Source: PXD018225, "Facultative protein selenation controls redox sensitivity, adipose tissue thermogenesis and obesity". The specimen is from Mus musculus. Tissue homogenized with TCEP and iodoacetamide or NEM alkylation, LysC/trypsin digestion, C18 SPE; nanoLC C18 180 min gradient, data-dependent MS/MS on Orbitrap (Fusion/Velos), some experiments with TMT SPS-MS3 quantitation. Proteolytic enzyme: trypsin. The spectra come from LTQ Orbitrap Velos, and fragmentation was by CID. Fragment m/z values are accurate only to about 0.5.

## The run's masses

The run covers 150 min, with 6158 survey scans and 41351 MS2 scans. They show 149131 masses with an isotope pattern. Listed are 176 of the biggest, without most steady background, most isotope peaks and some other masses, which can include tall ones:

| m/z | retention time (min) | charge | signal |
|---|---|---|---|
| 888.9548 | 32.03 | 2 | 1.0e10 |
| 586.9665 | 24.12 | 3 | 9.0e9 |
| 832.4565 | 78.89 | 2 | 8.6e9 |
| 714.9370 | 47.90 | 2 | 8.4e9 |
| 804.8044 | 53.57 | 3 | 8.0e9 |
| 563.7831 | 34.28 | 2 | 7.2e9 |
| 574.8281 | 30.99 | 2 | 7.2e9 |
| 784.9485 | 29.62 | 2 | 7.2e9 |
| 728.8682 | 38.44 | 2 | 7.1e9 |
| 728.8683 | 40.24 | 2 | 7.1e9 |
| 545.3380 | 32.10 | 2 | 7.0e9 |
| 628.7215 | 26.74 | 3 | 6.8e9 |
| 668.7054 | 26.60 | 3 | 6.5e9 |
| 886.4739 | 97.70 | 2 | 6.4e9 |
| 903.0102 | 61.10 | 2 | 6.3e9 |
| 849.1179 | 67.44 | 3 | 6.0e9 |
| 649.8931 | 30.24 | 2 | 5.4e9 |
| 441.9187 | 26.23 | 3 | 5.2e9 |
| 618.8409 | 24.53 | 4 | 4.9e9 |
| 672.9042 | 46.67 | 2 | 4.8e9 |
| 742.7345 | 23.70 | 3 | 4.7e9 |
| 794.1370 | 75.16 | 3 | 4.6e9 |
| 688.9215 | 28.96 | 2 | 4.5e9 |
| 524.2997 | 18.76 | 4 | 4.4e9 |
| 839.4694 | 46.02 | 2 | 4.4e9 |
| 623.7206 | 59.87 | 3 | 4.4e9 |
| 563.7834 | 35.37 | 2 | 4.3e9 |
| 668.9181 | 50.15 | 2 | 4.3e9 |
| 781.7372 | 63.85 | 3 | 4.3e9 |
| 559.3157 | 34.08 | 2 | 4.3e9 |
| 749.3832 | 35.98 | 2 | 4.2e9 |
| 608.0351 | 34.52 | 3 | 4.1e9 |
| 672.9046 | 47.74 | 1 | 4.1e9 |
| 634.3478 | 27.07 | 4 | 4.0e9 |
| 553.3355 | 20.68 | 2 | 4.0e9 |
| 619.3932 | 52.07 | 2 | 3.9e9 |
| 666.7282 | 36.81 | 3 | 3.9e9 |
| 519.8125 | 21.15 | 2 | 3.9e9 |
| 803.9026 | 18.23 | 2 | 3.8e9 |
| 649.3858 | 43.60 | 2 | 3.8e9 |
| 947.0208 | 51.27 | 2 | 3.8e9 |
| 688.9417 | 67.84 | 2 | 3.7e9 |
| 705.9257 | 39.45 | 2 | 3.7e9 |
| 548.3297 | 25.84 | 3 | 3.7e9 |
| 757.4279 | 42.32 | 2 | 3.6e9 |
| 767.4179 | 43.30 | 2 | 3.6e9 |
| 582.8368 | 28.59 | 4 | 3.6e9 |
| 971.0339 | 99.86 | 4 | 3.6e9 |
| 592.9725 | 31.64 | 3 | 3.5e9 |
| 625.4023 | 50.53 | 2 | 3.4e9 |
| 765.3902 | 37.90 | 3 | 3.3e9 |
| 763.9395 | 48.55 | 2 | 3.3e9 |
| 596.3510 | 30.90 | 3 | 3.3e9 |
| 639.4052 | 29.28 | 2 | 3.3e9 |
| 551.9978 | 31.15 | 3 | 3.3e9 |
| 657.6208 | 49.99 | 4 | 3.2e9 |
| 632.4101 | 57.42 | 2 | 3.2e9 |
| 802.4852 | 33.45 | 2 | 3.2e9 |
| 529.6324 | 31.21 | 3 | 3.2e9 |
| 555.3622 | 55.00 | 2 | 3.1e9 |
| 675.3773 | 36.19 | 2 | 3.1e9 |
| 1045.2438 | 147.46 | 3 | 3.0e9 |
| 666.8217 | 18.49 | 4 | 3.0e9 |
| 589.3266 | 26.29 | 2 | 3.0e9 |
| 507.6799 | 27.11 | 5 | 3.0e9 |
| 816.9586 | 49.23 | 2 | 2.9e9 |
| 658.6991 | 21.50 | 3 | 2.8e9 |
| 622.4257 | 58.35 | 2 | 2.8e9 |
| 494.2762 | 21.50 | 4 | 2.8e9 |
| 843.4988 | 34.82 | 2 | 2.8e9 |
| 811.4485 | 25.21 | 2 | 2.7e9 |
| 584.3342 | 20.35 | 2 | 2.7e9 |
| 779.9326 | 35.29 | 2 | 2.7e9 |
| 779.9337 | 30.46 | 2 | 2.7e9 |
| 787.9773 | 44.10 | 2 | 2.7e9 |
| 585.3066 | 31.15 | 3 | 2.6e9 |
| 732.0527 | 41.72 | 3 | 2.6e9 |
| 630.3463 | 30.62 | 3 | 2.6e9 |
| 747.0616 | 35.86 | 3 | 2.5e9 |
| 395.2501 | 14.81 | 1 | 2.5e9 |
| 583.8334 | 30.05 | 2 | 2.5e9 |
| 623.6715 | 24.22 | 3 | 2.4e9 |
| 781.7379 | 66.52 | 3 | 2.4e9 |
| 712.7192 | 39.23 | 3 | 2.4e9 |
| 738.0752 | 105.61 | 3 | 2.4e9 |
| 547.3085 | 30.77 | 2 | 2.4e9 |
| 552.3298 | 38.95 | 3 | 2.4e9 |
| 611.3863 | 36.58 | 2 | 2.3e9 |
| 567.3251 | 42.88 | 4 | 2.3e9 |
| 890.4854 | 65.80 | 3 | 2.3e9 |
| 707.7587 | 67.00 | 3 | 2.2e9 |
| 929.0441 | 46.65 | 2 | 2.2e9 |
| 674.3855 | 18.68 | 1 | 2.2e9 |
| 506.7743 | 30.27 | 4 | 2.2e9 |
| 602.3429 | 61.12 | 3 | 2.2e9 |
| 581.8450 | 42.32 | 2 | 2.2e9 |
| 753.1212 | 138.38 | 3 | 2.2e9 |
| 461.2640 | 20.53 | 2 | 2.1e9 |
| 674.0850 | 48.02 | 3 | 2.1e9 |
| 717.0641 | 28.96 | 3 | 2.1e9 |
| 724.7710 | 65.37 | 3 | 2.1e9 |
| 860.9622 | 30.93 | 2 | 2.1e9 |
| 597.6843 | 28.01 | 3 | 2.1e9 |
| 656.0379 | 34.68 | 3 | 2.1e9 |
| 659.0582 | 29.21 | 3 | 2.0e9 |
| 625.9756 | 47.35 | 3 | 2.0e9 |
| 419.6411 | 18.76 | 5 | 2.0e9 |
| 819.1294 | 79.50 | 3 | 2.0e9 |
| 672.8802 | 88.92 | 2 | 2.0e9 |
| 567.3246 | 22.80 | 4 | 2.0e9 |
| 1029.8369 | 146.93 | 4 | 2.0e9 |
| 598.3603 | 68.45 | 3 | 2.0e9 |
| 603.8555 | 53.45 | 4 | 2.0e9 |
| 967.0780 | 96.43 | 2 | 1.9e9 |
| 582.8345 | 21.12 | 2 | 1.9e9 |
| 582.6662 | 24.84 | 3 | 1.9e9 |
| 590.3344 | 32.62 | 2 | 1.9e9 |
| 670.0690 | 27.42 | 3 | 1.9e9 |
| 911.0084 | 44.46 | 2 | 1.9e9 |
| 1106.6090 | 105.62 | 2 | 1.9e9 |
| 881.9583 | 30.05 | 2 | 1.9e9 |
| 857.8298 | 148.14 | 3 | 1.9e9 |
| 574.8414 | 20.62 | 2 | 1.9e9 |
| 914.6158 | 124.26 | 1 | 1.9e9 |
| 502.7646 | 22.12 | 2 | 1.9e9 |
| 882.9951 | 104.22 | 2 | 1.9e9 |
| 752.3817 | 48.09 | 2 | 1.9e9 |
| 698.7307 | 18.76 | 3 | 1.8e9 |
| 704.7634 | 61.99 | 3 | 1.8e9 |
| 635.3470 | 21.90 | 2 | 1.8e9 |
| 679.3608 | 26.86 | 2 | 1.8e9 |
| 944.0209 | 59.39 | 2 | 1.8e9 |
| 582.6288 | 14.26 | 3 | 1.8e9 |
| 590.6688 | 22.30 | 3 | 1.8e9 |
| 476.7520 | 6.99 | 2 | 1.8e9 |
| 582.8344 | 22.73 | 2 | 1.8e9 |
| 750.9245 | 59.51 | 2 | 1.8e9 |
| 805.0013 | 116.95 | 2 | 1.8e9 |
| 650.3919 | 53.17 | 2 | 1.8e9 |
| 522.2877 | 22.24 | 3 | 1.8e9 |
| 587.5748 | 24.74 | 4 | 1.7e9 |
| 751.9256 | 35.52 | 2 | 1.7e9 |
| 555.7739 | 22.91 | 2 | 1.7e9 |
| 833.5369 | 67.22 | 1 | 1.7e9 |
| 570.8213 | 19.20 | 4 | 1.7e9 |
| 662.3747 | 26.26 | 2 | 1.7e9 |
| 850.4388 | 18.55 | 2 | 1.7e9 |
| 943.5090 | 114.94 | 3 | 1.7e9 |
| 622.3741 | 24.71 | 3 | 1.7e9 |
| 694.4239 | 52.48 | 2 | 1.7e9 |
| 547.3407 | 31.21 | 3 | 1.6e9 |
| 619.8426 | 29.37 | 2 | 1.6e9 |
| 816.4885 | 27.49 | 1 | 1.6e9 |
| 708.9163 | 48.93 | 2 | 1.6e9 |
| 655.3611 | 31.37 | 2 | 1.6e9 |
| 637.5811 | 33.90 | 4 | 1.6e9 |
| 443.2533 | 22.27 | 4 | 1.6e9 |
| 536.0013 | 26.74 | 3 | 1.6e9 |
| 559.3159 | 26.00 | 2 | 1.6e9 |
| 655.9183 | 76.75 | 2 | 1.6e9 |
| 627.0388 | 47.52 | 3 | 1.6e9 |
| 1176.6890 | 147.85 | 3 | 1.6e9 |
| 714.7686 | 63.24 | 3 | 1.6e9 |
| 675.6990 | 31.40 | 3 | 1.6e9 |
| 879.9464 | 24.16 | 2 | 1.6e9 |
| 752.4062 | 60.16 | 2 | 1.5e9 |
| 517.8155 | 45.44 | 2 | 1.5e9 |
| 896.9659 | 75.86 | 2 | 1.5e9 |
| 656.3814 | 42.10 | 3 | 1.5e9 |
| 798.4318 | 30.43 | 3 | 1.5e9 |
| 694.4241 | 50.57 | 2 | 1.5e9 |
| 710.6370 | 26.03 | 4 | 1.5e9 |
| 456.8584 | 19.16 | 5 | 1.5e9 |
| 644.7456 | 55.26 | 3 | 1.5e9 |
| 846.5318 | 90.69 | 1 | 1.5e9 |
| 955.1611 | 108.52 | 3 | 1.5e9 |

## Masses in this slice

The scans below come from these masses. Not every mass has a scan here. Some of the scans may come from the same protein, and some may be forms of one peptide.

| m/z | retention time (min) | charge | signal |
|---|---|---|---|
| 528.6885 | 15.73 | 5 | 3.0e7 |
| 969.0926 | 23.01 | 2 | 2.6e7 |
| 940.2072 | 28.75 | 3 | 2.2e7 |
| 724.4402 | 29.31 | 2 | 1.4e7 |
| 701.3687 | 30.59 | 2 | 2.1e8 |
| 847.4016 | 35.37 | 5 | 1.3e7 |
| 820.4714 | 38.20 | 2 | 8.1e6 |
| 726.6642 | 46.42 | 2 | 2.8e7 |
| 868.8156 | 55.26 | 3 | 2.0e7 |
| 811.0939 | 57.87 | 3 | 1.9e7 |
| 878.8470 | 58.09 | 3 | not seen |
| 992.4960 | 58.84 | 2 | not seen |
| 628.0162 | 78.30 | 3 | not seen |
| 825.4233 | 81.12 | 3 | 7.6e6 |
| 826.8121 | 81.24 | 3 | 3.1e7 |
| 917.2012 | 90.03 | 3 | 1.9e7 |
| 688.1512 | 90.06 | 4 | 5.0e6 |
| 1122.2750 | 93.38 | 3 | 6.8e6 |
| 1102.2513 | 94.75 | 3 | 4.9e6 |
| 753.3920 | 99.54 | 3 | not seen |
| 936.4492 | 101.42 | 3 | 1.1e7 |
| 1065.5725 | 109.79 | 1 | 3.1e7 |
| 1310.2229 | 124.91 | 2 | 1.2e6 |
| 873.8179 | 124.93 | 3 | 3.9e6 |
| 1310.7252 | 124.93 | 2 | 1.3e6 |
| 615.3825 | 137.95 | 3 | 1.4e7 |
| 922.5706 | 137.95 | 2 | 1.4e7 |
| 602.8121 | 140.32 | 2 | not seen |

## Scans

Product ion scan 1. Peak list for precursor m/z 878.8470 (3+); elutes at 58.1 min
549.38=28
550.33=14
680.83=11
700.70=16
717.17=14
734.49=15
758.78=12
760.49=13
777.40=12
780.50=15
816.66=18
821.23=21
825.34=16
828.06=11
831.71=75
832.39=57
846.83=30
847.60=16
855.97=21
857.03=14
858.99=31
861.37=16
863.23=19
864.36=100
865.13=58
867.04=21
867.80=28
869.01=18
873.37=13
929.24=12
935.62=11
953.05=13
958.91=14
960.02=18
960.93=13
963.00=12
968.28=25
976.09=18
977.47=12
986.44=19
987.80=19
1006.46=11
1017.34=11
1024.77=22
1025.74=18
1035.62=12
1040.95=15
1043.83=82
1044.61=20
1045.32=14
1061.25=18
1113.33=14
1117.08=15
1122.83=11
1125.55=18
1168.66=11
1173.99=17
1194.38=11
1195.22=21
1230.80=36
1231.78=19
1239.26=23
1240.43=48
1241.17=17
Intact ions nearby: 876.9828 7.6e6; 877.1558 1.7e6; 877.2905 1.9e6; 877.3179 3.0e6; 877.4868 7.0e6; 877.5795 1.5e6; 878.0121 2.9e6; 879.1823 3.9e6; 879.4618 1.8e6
Matches:
1) [TMT6plex]-RQPVFISQVVTEK[TMT6plex]DFLNR, near certain
From: Protein transport protein Sec31A (Sec31a, Q3UPL0)
Interpreted peaks: 549.38 y(4) | 963.00 y(14)(2+) | 986.44 b(13)(2+) | 1043.83 b(14)(2+) | 1061.25 y(16)(2+) | 1168.66 b(8)-17 | 1173.99 b(16)(2+) | 1230.80 b(17)(2+)

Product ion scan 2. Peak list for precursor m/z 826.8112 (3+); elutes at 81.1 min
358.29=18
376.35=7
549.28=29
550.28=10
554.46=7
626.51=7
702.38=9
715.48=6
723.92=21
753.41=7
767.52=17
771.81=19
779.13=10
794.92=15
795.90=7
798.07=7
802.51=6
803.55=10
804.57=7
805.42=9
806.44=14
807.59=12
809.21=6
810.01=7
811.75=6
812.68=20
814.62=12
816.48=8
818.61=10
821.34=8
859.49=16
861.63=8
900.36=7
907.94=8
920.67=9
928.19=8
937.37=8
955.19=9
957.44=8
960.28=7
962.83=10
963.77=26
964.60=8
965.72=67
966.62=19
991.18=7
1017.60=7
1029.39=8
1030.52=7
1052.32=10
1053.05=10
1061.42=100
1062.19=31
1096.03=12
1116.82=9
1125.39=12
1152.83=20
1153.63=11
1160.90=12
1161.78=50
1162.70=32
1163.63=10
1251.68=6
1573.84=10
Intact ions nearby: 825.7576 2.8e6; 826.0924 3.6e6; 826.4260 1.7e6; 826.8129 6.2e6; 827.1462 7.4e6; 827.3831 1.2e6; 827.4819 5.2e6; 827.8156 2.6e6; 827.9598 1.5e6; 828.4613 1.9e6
Relative to scan 1, this peptide measures about 156.11 Da lighter. Recurring here: scan 1's y(4) and y(16)(2+). Shifted by that mass, divided by the ion's charge: scan 1's b(13)(2+) to 907.94 (b(12)(2+) here), b(14)(2+) to 965.72 (b(13)(2+) here), b(16)(2+) to 1096.03 (b(15)(2+) here), b(17)(2+) to 1152.83 (b(16)(2+) here).
Matches:
1) [TMT6plex]-QPVFISQVVTEK[TMT6plex]DFLNR, near certain
From: Protein transport protein Sec31A (Sec31a, Q3UPL0)
Interpreted peaks: 358.29 b(1) | 549.28 y(4) | 550.28 y(4) 13C | 554.46 b(3) | 626.51 y(8)(2+) | 814.62 b(5) | 907.94 b(12)(2+) | 965.72 b(13)(2+) | 1052.32 y(16)-18(2+) | 1061.42 y(16)(2+) | 1096.03 b(15)(2+) | 1152.83 b(16)(2+) | 1251.68 y(8)

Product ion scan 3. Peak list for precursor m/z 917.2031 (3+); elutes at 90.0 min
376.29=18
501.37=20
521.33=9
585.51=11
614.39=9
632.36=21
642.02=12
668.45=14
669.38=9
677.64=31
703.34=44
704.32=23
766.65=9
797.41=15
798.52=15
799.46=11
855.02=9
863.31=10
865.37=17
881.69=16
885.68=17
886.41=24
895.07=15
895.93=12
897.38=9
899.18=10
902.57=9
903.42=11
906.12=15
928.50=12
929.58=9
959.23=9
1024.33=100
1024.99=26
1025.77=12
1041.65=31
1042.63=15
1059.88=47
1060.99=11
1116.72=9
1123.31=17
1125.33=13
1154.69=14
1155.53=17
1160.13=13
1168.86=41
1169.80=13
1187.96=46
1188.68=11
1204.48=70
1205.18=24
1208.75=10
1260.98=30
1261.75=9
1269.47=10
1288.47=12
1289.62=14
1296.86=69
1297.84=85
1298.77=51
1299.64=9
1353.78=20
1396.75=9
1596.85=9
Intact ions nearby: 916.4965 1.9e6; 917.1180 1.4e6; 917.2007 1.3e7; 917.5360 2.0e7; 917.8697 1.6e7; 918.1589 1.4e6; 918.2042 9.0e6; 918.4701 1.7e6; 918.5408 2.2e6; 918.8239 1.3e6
Matches:
1) [TMT6plex]-IASMAPGALLLEAQK[TMT6plex]EYEK[TMT6plex], near certain
From: Vacuolar protein sorting-associated protein 16 homolog (Vps16, Q920Q4)
Interpreted peaks: 376.29 y(1) | 501.37 b(3) | 521.33 b(9)(2+) | 614.39 b(4)-18 | 632.36 b(4) | 642.02 y(6)(2+) | 668.45 y(3) | 677.64 y(7)(2+) | 703.34 b(5) | 704.32 b(5) 13C | 797.41 y(4) | 798.52 y(9)(2+) or b(14)(2+) | 855.02 y(10)(2+) | 902.57 y(11)-18(2+) | 928.50 b(8) | 1024.33 y(14)(2+) | 1041.65 b(9) or b(16)(2+) | 1059.88 y(15)(2+) | 1123.31 b(17)(2+) | 1125.33 y(16)(2+) | 1154.69 y(5) or b(10) | 1168.86 y(17)(2+) | 1187.96 b(18)(2+) | 1204.48 y(18)(2+) | 1353.78 y(7) | 1396.75 b(12)

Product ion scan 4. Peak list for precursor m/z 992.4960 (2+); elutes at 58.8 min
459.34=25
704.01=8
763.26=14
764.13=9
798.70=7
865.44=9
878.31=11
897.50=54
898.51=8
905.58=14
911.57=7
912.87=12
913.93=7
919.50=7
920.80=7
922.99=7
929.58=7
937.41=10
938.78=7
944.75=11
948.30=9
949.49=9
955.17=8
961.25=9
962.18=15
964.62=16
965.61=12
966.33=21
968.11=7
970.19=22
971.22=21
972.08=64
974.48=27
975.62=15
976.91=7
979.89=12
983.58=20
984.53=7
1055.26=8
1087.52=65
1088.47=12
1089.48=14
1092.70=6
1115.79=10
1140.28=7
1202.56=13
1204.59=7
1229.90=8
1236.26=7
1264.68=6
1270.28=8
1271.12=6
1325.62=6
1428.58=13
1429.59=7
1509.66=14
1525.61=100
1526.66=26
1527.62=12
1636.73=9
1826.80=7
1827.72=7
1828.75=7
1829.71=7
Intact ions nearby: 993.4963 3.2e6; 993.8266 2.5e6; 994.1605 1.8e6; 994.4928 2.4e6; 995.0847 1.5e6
Matches:
1) [TMT6plex]-TQPPEDISC[Nethylmaleimide]IAWNR, near certain
From: Protein transport protein Sec31A (Sec31a, Q3UPL0)
Interpreted peaks: 459.34 b(2) | 763.26 y(12)(2+) | 897.50 b(6) | 898.51 b(6) 13C | 974.48 y(7) | 975.62 y(7) 13C | 983.58 precursor-18(2+) | 1087.52 y(8) | 1088.47 y(8) 13C | 1202.56 y(9) | 1325.62 b(9) | 1428.58 y(11) | 1429.59 y(11) 13C | 1509.66 b(11) | 1525.61 y(12) | 1526.66 y(12) 13C | 1636.73 y(13)-17

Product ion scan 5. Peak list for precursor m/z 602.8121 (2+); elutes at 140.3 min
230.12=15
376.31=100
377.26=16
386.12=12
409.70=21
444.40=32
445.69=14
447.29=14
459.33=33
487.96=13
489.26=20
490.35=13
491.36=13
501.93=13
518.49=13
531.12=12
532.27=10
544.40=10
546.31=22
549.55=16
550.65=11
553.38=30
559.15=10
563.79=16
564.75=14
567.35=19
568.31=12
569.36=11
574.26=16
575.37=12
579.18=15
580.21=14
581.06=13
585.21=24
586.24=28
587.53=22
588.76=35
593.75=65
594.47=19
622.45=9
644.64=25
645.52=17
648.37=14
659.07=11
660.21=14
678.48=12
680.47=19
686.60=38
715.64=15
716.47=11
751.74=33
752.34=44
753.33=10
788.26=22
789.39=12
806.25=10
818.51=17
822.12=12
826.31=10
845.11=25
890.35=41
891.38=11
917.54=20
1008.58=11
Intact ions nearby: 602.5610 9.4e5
Matches: unknown

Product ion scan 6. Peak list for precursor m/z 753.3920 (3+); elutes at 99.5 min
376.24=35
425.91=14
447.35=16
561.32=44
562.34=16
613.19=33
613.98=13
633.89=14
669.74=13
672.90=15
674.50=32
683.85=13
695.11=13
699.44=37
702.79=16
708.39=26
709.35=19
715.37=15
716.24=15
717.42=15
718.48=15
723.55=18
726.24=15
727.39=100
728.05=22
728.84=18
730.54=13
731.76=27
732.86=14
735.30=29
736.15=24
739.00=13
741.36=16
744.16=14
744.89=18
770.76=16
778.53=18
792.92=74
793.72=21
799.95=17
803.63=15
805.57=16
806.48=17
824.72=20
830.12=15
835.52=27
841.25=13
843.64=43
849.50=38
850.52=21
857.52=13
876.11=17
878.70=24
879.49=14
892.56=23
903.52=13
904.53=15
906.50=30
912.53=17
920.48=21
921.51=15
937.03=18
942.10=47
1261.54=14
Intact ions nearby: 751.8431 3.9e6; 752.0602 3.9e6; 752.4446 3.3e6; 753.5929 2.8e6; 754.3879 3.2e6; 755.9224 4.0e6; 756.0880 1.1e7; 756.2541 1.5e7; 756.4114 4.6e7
Matches:
1) [TMT6plex]-AALC[Nethylmaleimide]HFC[Nethylmaleimide]IDMLNAK[TMT6plex], near certain
From: Alpha-soluble NSF attachment protein (Napa, Q9DB05)
Interpreted peaks: 376.24 y(1) | 425.91 b(5)(2+) | 447.35 y(2) | 561.32 y(3) | 562.34 y(3) 13C | 613.19 b(7)(2+) | 669.74 b(8)(2+) | 674.50 y(4) | 727.39 b(9)(2+) | 792.92 b(10)(2+) | 805.57 y(5) | 849.50 b(11)(2+) | 906.50 b(12)(2+) | 920.48 y(6) | 921.51 y(6) 13C | 942.10 b(13)(2+) | 1261.54 y(8)

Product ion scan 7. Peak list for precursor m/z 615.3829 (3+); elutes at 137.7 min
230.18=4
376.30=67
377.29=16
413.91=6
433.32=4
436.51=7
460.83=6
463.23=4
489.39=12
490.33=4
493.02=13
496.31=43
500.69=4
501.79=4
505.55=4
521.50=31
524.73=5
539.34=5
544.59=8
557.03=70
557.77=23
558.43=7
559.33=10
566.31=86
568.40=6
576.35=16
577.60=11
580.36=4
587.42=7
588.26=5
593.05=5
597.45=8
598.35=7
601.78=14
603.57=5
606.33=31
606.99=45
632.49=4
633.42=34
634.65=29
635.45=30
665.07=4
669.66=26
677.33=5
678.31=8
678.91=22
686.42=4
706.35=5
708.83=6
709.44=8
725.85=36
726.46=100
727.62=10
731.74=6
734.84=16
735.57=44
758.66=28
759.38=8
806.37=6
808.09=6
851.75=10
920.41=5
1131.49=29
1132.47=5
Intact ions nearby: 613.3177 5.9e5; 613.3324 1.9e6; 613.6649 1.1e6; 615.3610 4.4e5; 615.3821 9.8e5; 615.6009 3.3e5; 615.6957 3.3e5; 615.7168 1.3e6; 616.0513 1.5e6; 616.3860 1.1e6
Matches:
1) [TMT6plex]-SALEQLLGAVGSLK[TMT6plex], very likely
From: Transmembrane protein 176B (Tmem176b, Q9R1Q6)
Interpreted peaks: 376.30 y(1) | 377.29 y(1) 13C | 489.39 y(2) | 490.33 y(2) 13C | 493.02 b(7)(2+) | 521.50 b(8)(2+) | 557.03 b(9)(2+) | 558.43 y(3)-18 | 559.33 y(3)-17 | 576.35 y(3) | 597.45 b(10)-18(2+) | 606.33 b(10)(2+) | 633.42 y(4) | 669.66 b(12)-18(2+) | 678.31 b(12)(2+) | 734.84 b(13)(2+)

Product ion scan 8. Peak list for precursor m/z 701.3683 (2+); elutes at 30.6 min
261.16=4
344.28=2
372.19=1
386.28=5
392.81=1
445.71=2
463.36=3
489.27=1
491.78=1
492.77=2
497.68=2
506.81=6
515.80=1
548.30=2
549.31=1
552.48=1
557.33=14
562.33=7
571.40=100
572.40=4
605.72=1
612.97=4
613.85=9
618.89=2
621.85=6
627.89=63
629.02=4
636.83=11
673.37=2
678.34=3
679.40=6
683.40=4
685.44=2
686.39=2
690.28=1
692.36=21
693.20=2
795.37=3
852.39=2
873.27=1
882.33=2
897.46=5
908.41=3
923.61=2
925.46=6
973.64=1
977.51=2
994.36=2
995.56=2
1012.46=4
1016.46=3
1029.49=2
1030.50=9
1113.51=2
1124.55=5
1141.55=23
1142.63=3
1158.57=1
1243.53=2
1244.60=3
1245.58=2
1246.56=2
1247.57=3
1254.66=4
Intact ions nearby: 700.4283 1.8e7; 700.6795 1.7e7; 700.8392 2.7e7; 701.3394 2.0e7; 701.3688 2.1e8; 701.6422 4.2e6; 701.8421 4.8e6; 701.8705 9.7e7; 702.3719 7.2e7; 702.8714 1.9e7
Matches:
1) [TMT6plex]-RPC[Nethylmaleimide]TLSELE, likely
From: Prolyl 4-hydroxylase subunit alpha-1 (P4ha1, Q60715), if the peptide is right
Interpreted peaks: 261.16 y(2) | 386.28 b(1) | 571.40 b(7)(2+) | 627.89 b(8)(2+) | 673.37 y(6)-18 | 683.40 a(3) | 692.36 precursor-18(2+) | 795.37 b(4)-17 | 897.46 a(5) | 908.41 b(5)-17 | 925.46 b(5) | 995.56 b(6)-17 | 1012.46 b(6) | 1016.46 y(8) | 1124.55 b(7)-17 | 1141.55 b(7) | 1142.63 b(7) 13C | 1254.66 b(8)

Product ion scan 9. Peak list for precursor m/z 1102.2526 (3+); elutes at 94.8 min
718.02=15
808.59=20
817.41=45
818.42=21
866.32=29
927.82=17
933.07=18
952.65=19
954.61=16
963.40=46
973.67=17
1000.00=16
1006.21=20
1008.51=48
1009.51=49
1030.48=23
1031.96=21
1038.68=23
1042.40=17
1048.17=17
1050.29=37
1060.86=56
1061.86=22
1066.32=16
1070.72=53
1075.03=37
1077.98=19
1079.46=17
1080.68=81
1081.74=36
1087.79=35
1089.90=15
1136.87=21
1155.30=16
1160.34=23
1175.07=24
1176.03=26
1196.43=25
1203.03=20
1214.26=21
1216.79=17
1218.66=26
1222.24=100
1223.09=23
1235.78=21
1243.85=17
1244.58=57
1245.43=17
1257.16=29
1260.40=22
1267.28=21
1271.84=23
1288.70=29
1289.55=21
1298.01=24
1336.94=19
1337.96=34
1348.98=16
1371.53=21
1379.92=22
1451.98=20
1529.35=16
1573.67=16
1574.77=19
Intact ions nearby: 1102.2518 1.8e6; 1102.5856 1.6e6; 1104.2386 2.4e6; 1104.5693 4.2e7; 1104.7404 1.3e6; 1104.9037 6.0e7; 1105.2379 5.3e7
Matches:
1) [TMT6plex]-NSDSNLLSLDGLDNEVK[TMT6plex]VDGLPNNFR isolated at M+1, toss-up
From: Trafficking protein particle complex 8 (Trappc8, A0A286YCX6), if the peptide is right
Interpreted peaks: 817.41 y(7) | 818.42 y(7) 13C | 866.32 y(13)(2+) | 973.67 b(7) | 1008.51 y(16)(2+) | 1066.32 y(17)(2+) | 1244.58 b(19)(2+) | 1288.70 b(10) | 1289.55 b(10) 13C | 1379.92 y(23)(2+) | 1573.67 b(13)

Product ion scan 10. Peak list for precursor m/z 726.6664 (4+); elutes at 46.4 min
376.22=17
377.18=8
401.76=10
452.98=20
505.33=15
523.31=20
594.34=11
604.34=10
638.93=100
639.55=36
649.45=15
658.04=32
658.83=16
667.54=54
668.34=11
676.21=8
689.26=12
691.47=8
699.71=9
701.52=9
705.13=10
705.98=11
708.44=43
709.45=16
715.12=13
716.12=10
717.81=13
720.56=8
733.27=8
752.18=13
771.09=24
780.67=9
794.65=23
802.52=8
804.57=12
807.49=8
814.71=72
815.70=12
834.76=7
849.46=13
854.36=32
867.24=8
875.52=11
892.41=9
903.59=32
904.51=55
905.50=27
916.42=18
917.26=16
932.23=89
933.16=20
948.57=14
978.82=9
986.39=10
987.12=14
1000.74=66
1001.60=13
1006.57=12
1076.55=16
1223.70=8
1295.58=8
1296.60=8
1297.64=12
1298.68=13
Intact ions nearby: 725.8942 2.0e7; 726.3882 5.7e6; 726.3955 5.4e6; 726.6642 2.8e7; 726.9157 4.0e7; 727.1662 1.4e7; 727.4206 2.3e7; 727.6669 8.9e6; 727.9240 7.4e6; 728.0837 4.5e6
Matches:
1) [TMT6plex]-LTSTATK[TMT6plex]DPEGFVGHPVNAFK[TMT6plex], near certain
From: Prolyl 4-hydroxylase subunit alpha-1 (P4ha1, Q60715)
Interpreted peaks: 376.22 y(1) | 452.98 y(6)(2+) | 523.31 y(2) | 594.34 y(3) | 638.93 b(8)(2+) | 667.54 b(15)(3+) | 701.52 y(11)(2+) | 708.44 y(4) | 709.45 y(4) 13C | 752.18 b(10)(2+) | 780.67 b(11)(2+) | 794.65 b(19)(3+) | 804.57 b(6) | 807.49 y(5) | 814.71 y(13)(2+) | 854.36 b(12)(2+) | 903.59 b(13)(2+) | 904.51 y(6) | 905.50 y(6) 13C | 932.23 b(14)(2+) | 1000.74 b(15)(2+)

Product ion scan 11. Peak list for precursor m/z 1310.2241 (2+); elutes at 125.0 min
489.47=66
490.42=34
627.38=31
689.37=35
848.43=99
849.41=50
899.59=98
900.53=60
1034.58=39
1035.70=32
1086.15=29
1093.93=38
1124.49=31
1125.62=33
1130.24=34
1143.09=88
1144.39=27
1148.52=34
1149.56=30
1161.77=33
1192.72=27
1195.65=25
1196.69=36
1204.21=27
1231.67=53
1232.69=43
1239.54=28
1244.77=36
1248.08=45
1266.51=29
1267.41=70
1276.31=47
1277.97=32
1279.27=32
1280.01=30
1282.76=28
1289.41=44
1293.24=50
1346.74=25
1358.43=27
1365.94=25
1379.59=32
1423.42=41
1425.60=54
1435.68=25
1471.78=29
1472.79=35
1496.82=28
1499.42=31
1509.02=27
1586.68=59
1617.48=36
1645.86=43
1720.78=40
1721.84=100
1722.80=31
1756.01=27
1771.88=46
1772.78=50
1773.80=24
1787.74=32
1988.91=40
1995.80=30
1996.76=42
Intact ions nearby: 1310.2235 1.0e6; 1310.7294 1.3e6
Matches:
1) [TMT6plex]-MTGLGPLPQALYNGEPFDLK[TMT6plex], very likely
From: UDP-glucose:glycoprotein glucosyltransferase 1 (Uggt2, E9Q4X2)
Interpreted peaks: 489.47 y(2) | 689.37 b(5) | 848.43 y(5) | 849.41 y(5) 13C | 899.59 b(7) | 900.53 b(7) 13C | 1034.58 y(7) | 1035.70 y(7) 13C | 1124.49 b(9) | 1130.24 y(19)(2+) | 1148.52 y(8) | 1149.56 y(8) 13C | 1195.65 b(10) | 1471.78 b(12) | 1720.78 y(13) | 1771.88 b(15) | 1772.78 b(15) 13C

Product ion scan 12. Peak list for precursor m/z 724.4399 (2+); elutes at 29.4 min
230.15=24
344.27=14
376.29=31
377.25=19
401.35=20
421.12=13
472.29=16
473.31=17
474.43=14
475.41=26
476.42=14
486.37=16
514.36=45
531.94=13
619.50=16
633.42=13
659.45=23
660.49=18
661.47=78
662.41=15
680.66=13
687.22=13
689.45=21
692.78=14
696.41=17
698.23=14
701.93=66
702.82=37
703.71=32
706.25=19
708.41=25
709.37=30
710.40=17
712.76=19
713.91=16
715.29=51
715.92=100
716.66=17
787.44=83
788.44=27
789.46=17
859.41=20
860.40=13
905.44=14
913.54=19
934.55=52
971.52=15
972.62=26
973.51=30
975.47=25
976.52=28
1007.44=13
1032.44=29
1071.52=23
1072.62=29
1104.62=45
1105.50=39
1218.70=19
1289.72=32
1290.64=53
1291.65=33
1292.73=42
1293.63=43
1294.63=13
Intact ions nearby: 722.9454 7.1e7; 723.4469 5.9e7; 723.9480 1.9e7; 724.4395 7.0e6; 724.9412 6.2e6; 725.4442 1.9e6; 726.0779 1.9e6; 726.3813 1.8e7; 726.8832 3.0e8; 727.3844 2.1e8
Matches:
1) [TMT6plex]-NGIFPATAAK[TMT6plex], near certain
From: ADP-ribosylation factor-like protein 6-interacting protein 6 (Arl6ip6, Q8BH07)
Interpreted peaks: 344.27 b(1) | 376.29 y(1) | 401.35 b(2) | 486.37 a(3) | 514.36 b(3) | 619.50 y(4) | 633.42 a(4) | 661.47 b(4) | 662.41 b(4) 13C | 715.92 precursor-18(2+) | 787.44 y(6) | 788.44 y(6) 13C | 913.54 b(7)-17 | 934.55 y(7) | 1072.62 b(9) | 1104.62 y(9) | 1105.50 y(9) 13C

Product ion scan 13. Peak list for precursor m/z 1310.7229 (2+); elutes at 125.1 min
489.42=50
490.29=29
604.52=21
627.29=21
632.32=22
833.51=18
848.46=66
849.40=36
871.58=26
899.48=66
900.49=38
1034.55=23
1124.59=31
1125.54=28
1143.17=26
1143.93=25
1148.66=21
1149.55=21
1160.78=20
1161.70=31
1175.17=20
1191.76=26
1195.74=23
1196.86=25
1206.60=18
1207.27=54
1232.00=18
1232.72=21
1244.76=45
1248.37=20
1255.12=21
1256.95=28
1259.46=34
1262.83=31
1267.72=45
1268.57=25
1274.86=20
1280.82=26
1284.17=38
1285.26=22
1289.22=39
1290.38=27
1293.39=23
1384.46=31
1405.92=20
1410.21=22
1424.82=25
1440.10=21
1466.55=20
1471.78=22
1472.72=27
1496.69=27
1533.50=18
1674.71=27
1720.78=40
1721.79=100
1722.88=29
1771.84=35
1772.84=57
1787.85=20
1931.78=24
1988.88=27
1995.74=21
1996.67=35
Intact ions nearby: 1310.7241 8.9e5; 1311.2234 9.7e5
Matches:
1) [TMT6plex]-MTGLGPLPQALYNGEPFDLK[TMT6plex] isolated at M+1, very likely
From: UDP-glucose:glycoprotein glucosyltransferase 1 (Uggt2, E9Q4X2)
Interpreted peaks: 489.42 y(2) | 632.32 b(4) | 848.46 y(5) | 849.40 y(5) 13C | 871.58 a(7) | 899.48 b(7) | 900.49 b(7) 13C | 1034.55 y(7) | 1124.59 b(9) | 1125.54 b(9) 13C | 1148.66 y(8) | 1195.74 b(10) | 1424.82 y(10) | 1471.78 b(12) | 1720.78 y(13) | 1771.84 b(15)

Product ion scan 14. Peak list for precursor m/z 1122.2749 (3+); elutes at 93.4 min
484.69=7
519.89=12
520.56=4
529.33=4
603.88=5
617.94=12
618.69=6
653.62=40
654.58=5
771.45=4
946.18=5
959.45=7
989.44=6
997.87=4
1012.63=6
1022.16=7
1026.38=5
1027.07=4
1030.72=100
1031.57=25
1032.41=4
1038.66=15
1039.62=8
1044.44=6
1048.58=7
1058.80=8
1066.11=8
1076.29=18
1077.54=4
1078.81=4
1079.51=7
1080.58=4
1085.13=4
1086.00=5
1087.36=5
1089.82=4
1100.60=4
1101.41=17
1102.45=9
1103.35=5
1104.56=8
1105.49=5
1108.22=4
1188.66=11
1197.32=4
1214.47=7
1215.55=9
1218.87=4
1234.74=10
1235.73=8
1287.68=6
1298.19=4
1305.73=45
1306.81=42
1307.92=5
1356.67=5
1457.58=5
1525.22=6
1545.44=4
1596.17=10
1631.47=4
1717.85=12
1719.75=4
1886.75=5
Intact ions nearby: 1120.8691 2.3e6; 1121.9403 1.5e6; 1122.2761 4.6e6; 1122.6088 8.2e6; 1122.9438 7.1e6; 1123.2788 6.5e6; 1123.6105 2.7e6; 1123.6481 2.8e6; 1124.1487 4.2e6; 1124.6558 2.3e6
Matches:
1) [TMT6plex]-SPK[TMT6plex]PVAPVAPPFSSSSGVLGNGLC[Nethylmaleimide]ELDR, near certain
From: Transforming growth factor beta-1-induced transcript 1 protein (Tgfb1i1, Q62219)
Interpreted peaks: 519.89 b(6)(2+) | 617.94 b(8)(2+) | 653.62 b(9)(2+) | 771.45 b(3) | 1030.72 y(19)(2+) | 1038.66 b(6) | 1039.62 b(6) 13C | 1044.44 y(8) | 1066.11 y(20)(2+) | 1076.29 b(18)(2+) | 1101.41 y(9) | 1102.45 y(9) 13C | 1214.47 y(10) | 1234.74 b(8) | 1235.73 b(8) 13C | 1287.68 b(9)-18 | 1305.73 b(9) | 1306.81 b(9) 13C | 1457.58 y(13) | 1596.17 b(27)(2+)

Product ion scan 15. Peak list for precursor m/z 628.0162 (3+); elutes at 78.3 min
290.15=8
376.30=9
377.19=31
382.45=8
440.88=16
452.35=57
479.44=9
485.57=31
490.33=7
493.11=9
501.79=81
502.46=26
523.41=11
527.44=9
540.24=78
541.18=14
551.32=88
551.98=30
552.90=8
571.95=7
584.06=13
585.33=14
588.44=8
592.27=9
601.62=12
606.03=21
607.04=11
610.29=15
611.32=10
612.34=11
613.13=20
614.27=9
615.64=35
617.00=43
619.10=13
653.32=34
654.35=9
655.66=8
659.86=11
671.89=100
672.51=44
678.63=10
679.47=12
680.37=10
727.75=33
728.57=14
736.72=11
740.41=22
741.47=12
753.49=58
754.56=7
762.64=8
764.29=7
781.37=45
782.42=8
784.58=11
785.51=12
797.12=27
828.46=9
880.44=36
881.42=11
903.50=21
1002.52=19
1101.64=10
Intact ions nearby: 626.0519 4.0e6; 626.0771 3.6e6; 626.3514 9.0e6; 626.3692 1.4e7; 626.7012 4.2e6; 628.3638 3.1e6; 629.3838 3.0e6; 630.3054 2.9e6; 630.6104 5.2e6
Matches:
1) [TMT6plex]-VLSPNYVVQLYSDR, near certain
From: Polynucleotide 5'-hydroxyl-kinase NOL9 (Nol9, Q3TZX8)
Interpreted peaks: 290.15 y(2) | 377.19 y(3) | 440.88 y(7)(2+) | 490.33 y(8)(2+) | 501.79 b(7)(2+) | 540.24 y(4) | 541.18 y(4) 13C | 551.32 b(8)(2+) | 571.95 y(9)(2+) | 615.64 b(9)(2+) | 653.32 y(5) | 654.35 y(5) 13C | 671.89 b(10)(2+) | 740.41 b(5) | 741.47 b(5) 13C | 753.49 b(11)(2+) | 764.29 y(6)-17 | 781.37 y(6) | 782.42 y(6) 13C | 797.12 b(12)(2+) | 880.44 y(7) | 881.42 y(7) 13C | 903.50 b(6) | 1002.52 b(7) | 1101.64 b(8)

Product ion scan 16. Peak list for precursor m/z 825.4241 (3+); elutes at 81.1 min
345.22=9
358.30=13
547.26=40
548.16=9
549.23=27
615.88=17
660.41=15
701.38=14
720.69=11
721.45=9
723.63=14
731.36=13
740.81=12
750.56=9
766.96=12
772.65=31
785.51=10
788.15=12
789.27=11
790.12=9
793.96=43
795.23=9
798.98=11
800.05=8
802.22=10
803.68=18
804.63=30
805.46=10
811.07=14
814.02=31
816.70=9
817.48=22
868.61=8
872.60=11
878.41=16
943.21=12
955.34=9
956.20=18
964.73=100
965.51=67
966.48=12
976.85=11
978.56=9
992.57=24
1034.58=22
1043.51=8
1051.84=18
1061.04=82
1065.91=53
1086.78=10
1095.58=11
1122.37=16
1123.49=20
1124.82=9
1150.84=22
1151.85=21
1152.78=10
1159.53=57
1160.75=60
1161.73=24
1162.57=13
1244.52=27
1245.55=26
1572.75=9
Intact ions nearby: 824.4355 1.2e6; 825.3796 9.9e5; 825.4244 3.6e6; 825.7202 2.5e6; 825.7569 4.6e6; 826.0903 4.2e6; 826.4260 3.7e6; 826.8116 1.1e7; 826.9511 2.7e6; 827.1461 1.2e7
Matches:
1) [TMT6plex]-DSDLATQNRPLWQC[Nethylmaleimide]FLGR, near certain
From: Sister chromatid cohesion protein PDS5 homolog A (Pds5a, Q6A026)
Interpreted peaks: 345.22 y(3) or b(1) | 547.26 b(3) | 548.16 b(3) 13C | 615.88 b(9)(2+) | 660.41 b(4) | 731.36 b(5) | 814.02 b(12)(2+) | 872.60 y(13)(2+) | 878.41 b(13)(2+) | 964.73 y(15)(2+) | 1034.58 y(7) | 1065.91 y(17)(2+) or b(15)(2+) | 1122.37 b(16)(2+) | 1150.84 b(17)(2+) | 1244.52 y(9) | 1245.55 y(9) 13C

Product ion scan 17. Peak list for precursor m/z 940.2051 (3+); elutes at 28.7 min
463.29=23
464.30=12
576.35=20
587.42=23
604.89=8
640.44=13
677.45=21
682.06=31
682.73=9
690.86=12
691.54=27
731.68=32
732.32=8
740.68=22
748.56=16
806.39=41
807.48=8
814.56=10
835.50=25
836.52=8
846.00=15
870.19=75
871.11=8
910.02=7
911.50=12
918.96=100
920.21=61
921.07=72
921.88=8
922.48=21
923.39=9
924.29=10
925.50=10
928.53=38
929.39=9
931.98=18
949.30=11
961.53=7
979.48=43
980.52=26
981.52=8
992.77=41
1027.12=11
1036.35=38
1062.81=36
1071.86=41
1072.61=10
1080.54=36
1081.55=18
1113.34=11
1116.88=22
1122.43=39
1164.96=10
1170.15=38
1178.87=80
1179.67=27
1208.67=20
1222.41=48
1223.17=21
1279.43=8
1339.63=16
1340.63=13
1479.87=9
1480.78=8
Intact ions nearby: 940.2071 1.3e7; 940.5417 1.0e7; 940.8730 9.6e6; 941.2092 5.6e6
Matches:
1) [TMT6plex]-K[TMT6plex]PPPATGTATVMQTGSSATLSK[TMT6plex], near certain
From: Neuron navigator 1 (Nav1, Q8CH77)
Interpreted peaks: 463.29 y(2) | 576.35 y(3) | 587.42 b(1) | 640.44 b(9)(2+) | 677.45 y(4) | 690.86 b(10)(2+) | 731.68 b(11)-18(2+) | 740.68 b(11)(2+) | 748.56 y(5) | 806.39 y(14)(2+) or b(12)(2+) | 835.50 y(6) | 836.52 y(6) 13C | 870.19 b(13)(2+) | 911.50 b(14)-18(2+) | 922.48 y(7) | 923.39 y(7) 13C | 949.30 b(15)(2+) | 961.53 y(8)-18 | 979.48 y(8) | 980.52 y(8) 13C | 992.77 b(16)(2+) | 1027.12 b(17)-18(2+) | 1036.35 b(17)(2+) | 1062.81 b(18)-18(2+) | 1071.86 b(18)(2+) | 1080.54 y(9) | 1081.55 y(9) 13C | 1113.34 b(19)-18(2+) | 1116.88 y(21)(2+) | 1122.43 b(19)(2+) | 1178.87 b(20)(2+) | 1208.67 y(10) | 1222.41 b(21)(2+) | 1339.63 y(11) | 1340.63 y(11) 13C | 1479.87 b(11) | 1480.78 b(11) 13C

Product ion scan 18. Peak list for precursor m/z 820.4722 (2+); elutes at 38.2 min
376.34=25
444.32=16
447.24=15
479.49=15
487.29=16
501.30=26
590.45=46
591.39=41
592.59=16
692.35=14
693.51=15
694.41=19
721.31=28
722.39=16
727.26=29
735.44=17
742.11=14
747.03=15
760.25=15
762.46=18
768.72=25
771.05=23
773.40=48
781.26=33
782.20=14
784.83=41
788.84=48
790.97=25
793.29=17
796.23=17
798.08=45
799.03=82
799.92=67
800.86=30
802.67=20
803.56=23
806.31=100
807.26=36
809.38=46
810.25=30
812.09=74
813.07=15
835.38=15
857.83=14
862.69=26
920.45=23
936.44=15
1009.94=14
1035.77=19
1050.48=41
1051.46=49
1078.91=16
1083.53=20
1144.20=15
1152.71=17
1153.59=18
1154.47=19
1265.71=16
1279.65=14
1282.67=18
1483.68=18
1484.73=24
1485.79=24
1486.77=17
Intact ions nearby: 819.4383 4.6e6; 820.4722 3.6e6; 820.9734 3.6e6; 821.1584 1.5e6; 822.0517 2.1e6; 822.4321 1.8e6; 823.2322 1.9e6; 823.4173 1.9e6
Matches:
1) [TMT6plex]-EQAYLTDLTK[TMT6plex], very likely
From: Gamma-tubulin complex component 6 (Tubgcp6, G5E8P0)
Interpreted peaks: 376.34 y(1) | 487.29 b(2) | 590.45 y(3) | 721.31 b(4) | 722.39 b(4) 13C | 806.31 y(5) | 807.26 y(5) 13C | 1050.48 b(7) | 1153.59 y(8)

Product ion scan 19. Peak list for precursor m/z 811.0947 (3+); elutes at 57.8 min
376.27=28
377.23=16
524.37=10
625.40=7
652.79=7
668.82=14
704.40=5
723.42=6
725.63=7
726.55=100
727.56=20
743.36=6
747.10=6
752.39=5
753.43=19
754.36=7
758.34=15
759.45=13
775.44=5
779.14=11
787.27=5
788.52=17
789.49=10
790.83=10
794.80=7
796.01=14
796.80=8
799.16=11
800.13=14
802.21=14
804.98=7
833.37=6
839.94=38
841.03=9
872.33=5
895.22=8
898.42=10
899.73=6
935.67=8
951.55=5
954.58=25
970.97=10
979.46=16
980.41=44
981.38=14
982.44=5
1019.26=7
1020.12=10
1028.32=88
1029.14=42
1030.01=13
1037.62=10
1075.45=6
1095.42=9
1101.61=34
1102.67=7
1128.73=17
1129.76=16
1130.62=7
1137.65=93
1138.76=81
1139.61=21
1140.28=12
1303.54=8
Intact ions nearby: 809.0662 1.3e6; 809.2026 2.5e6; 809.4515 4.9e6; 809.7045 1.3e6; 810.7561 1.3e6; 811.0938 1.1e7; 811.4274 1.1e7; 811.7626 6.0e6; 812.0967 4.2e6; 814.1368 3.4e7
Matches:
1) [TMT6plex]-FFTQPEK[TMT6plex]DFC[Nethylmaleimide]NDK[TMT6plex], near certain
From: Sister chromatid cohesion protein PDS5 homolog A (Pds5a, Q6A026)
Interpreted peaks: 376.27 y(1) | 524.37 b(2) | 625.40 b(3) | 668.82 b(7)(2+) | 726.55 b(8)(2+) | 753.43 b(4) | 754.36 b(4) 13C | 800.13 b(9)(2+) | 833.37 y(4) | 839.94 y(9)(2+) | 954.58 y(11)(2+) | 970.97 b(11)(2+) | 979.46 b(6) | 980.41 y(5) | 981.38 y(5) 13C | 1028.32 y(12)(2+) or b(12)(2+) | 1095.42 y(6)

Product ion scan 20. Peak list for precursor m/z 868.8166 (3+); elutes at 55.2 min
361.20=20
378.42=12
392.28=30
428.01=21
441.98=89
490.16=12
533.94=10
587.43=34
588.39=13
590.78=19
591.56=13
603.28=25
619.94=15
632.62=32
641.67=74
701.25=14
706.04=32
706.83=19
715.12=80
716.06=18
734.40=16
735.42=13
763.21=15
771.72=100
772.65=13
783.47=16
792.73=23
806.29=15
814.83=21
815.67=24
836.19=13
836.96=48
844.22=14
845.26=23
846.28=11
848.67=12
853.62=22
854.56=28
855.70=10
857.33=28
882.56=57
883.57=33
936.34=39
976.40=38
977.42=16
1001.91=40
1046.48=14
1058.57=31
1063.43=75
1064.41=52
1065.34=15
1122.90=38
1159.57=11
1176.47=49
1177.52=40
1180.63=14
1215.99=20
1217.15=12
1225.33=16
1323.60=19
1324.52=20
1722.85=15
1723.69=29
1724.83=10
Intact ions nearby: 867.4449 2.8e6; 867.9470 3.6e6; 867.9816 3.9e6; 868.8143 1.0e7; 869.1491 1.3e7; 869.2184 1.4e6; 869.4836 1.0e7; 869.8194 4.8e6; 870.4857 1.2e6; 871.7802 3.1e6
Matches:
1) [TMT6plex]-K[TMT6plex]PVVPSNTFLSNQMLEGER, near certain
From: Putative ATP-dependent RNA helicase DHX57 (Dhx57, Q6P5D3)
Interpreted peaks: 361.20 y(3) | 392.28 b(3)(2+) | 441.98 b(4)(2+) | 490.16 y(4) | 533.94 b(6)(2+) | 587.43 b(1) | 588.39 b(1) 13C | 590.78 b(7)(2+) | 603.28 y(5) | 641.67 b(8)(2+) | 706.04 b(9)-18(2+) | 715.12 b(9)(2+) | 734.40 y(6) | 771.72 b(10)(2+) | 783.47 b(3) | 814.83 b(11)(2+) | 845.26 y(7)-17 | 846.28 y(7)-17 13C | 854.56 a(4) | 882.56 b(4) | 883.57 b(4) 13C | 936.34 b(13)(2+) | 976.40 y(8) | 977.42 y(8) 13C | 1001.91 b(14)(2+) | 1058.57 b(15)(2+) | 1063.43 y(9) | 1064.41 y(9) 13C | 1122.90 b(16)(2+) | 1176.47 y(10) | 1177.52 y(10) 13C | 1180.63 b(7) | 1215.99 b(18)(2+) | 1323.60 y(11) | 1722.85 y(15)

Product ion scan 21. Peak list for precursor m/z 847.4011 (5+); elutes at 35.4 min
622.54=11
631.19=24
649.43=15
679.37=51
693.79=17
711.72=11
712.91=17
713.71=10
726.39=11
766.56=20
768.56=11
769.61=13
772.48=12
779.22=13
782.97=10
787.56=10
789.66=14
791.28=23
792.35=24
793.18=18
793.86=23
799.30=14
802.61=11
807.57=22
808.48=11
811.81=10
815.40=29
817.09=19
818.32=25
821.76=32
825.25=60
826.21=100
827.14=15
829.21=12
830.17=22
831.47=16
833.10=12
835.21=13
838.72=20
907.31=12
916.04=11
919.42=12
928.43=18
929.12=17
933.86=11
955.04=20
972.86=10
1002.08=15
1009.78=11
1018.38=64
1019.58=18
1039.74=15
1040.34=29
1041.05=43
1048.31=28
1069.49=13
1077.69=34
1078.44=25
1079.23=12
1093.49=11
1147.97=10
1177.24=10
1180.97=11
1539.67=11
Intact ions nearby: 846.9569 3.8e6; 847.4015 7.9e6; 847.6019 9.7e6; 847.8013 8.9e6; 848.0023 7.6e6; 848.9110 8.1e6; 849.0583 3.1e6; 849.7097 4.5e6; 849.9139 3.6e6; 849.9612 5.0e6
Matches: none found

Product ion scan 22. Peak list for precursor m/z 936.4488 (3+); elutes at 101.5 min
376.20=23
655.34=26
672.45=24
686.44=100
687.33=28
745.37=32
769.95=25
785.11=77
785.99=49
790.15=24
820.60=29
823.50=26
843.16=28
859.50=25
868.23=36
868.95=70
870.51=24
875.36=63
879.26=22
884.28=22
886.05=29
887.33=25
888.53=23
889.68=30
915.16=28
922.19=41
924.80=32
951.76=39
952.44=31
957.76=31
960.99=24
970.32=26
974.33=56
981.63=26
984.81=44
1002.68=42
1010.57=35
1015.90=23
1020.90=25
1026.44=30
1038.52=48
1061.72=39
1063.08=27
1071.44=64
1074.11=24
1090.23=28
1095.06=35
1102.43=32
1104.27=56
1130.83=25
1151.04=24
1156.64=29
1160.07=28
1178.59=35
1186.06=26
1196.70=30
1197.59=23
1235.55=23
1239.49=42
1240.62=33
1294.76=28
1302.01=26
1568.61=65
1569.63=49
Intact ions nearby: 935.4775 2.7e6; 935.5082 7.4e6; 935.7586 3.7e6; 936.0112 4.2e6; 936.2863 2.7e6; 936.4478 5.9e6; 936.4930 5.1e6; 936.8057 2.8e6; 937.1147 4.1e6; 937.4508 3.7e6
Matches:
1) [TMT6plex]-MPEVPGLQSAPSC[Nethylmaleimide]WTTLC[Nethylmaleimide]HDR, very likely
From: Vacuolar protein sorting-associated protein 16 homolog (Vps16, Q920Q4)
Interpreted peaks: 655.34 y(4) | 686.44 b(4) | 687.33 b(4) 13C | 785.11 y(11)(2+) | 820.60 y(12)(2+) | 960.99 b(15)-18(2+) | 970.32 y(7) | 984.81 y(15)(2+) | 1020.90 b(16)(2+) | 1061.72 y(17)(2+) | 1156.64 y(8) | 1239.49 b(10) | 1240.62 b(10) 13C | 1568.61 y(11) | 1569.63 y(11) 13C

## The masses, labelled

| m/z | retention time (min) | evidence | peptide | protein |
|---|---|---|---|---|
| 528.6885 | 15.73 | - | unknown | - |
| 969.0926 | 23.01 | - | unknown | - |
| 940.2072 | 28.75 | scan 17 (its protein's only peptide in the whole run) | [TMT6plex]-K[TMT6plex]PPPATGTATVMQTGSSATLSK[TMT6plex] | Nav1 (rests on one peptide) |
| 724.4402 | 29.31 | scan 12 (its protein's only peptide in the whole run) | [TMT6plex]-NGIFPATAAK[TMT6plex] | Arl6ip6 (rests on one peptide) |
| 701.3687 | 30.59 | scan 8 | [TMT6plex]-RPC[Nethylmaleimide]TLSELE (uncertain) | P4ha1, if the peptide is right |
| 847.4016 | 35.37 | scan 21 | unknown | - |
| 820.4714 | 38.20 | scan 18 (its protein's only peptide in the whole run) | [TMT6plex]-EQAYLTDLTK[TMT6plex] | Tubgcp6 (rests on one peptide) |
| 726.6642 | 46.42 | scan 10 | [TMT6plex]-LTSTATK[TMT6plex]DPEGFVGHPVNAFK[TMT6plex] | P4ha1 |
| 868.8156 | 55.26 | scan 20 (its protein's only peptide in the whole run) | [TMT6plex]-K[TMT6plex]PVVPSNTFLSNQMLEGER | Dhx57 (rests on one peptide) |
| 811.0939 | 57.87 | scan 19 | [TMT6plex]-FFTQPEK[TMT6plex]DFC[Nethylmaleimide]NDK[TMT6plex] | Pds5a |
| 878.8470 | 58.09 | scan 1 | [TMT6plex]-RQPVFISQVVTEK[TMT6plex]DFLNR | Sec31a |
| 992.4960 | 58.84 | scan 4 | [TMT6plex]-TQPPEDISC[Nethylmaleimide]IAWNR | Sec31a |
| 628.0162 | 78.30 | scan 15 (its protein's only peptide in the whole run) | [TMT6plex]-VLSPNYVVQLYSDR | Nol9 (rests on one peptide) |
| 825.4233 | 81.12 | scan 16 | [TMT6plex]-DSDLATQNRPLWQC[Nethylmaleimide]FLGR | Pds5a |
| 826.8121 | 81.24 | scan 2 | [TMT6plex]-QPVFISQVVTEK[TMT6plex]DFLNR | Sec31a |
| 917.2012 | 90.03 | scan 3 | [TMT6plex]-IASMAPGALLLEAQK[TMT6plex]EYEK[TMT6plex] | Vps16 |
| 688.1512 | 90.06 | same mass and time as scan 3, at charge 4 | [TMT6plex]-IASMAPGALLLEAQK[TMT6plex]EYEK[TMT6plex] | Vps16 |
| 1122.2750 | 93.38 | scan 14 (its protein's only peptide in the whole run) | [TMT6plex]-SPK[TMT6plex]PVAPVAPPFSSSSGVLGNGLC[Nethylmaleimide]ELDR | Tgfb1i1 (rests on one peptide) |
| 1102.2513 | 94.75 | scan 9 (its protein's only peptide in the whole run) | [TMT6plex]-NSDSNLLSLDGLDNEVK[TMT6plex]VDGLPNNFR isolated at M+1 (uncertain) | Trappc8, if the peptide is right (rests on one peptide) |
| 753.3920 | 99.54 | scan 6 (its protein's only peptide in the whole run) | [TMT6plex]-AALC[Nethylmaleimide]HFC[Nethylmaleimide]IDMLNAK[TMT6plex] | Napa (rests on one peptide) |
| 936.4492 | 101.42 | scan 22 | [TMT6plex]-MPEVPGLQSAPSC[Nethylmaleimide]WTTLC[Nethylmaleimide]HDR | Vps16 |
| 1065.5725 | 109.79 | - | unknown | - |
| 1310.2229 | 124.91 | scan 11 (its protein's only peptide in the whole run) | [TMT6plex]-MTGLGPLPQALYNGEPFDLK[TMT6plex] | Uggt2 (rests on one peptide) |
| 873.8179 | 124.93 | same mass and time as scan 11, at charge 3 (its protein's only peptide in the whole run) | [TMT6plex]-MTGLGPLPQALYNGEPFDLK[TMT6plex] | Uggt2 (rests on one peptide) |
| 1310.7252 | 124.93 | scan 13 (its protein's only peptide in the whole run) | [TMT6plex]-MTGLGPLPQALYNGEPFDLK[TMT6plex] isolated at M+1 | Uggt2 (rests on one peptide) |
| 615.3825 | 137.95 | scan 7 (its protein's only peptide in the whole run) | [TMT6plex]-SALEQLLGAVGSLK[TMT6plex] | Tmem176b (rests on one peptide) |
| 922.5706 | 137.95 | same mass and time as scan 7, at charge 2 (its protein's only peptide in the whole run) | [TMT6plex]-SALEQLLGAVGSLK[TMT6plex] | Tmem176b (rests on one peptide) |
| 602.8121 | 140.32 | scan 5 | unknown | - |

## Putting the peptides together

- Scans 1, 2 and 4: 3 peptides of Protein transport protein Sec31A (Sec31a, Q3UPL0). These scans cover residues 165-178 and 423-440 of its 1230 residues.
- Scans 3 and 22: 2 peptides of Vacuolar protein sorting-associated protein 16 homolog (Vps16, Q920Q4). These scans cover residues 167-187 and 340-358 of its 839 residues.
- Scans 16 and 19: 2 peptides of Sister chromatid cohesion protein PDS5 homolog A (Pds5a, Q6A026). These scans cover residues 313-330 and 1106-1118 of its 1332 residues.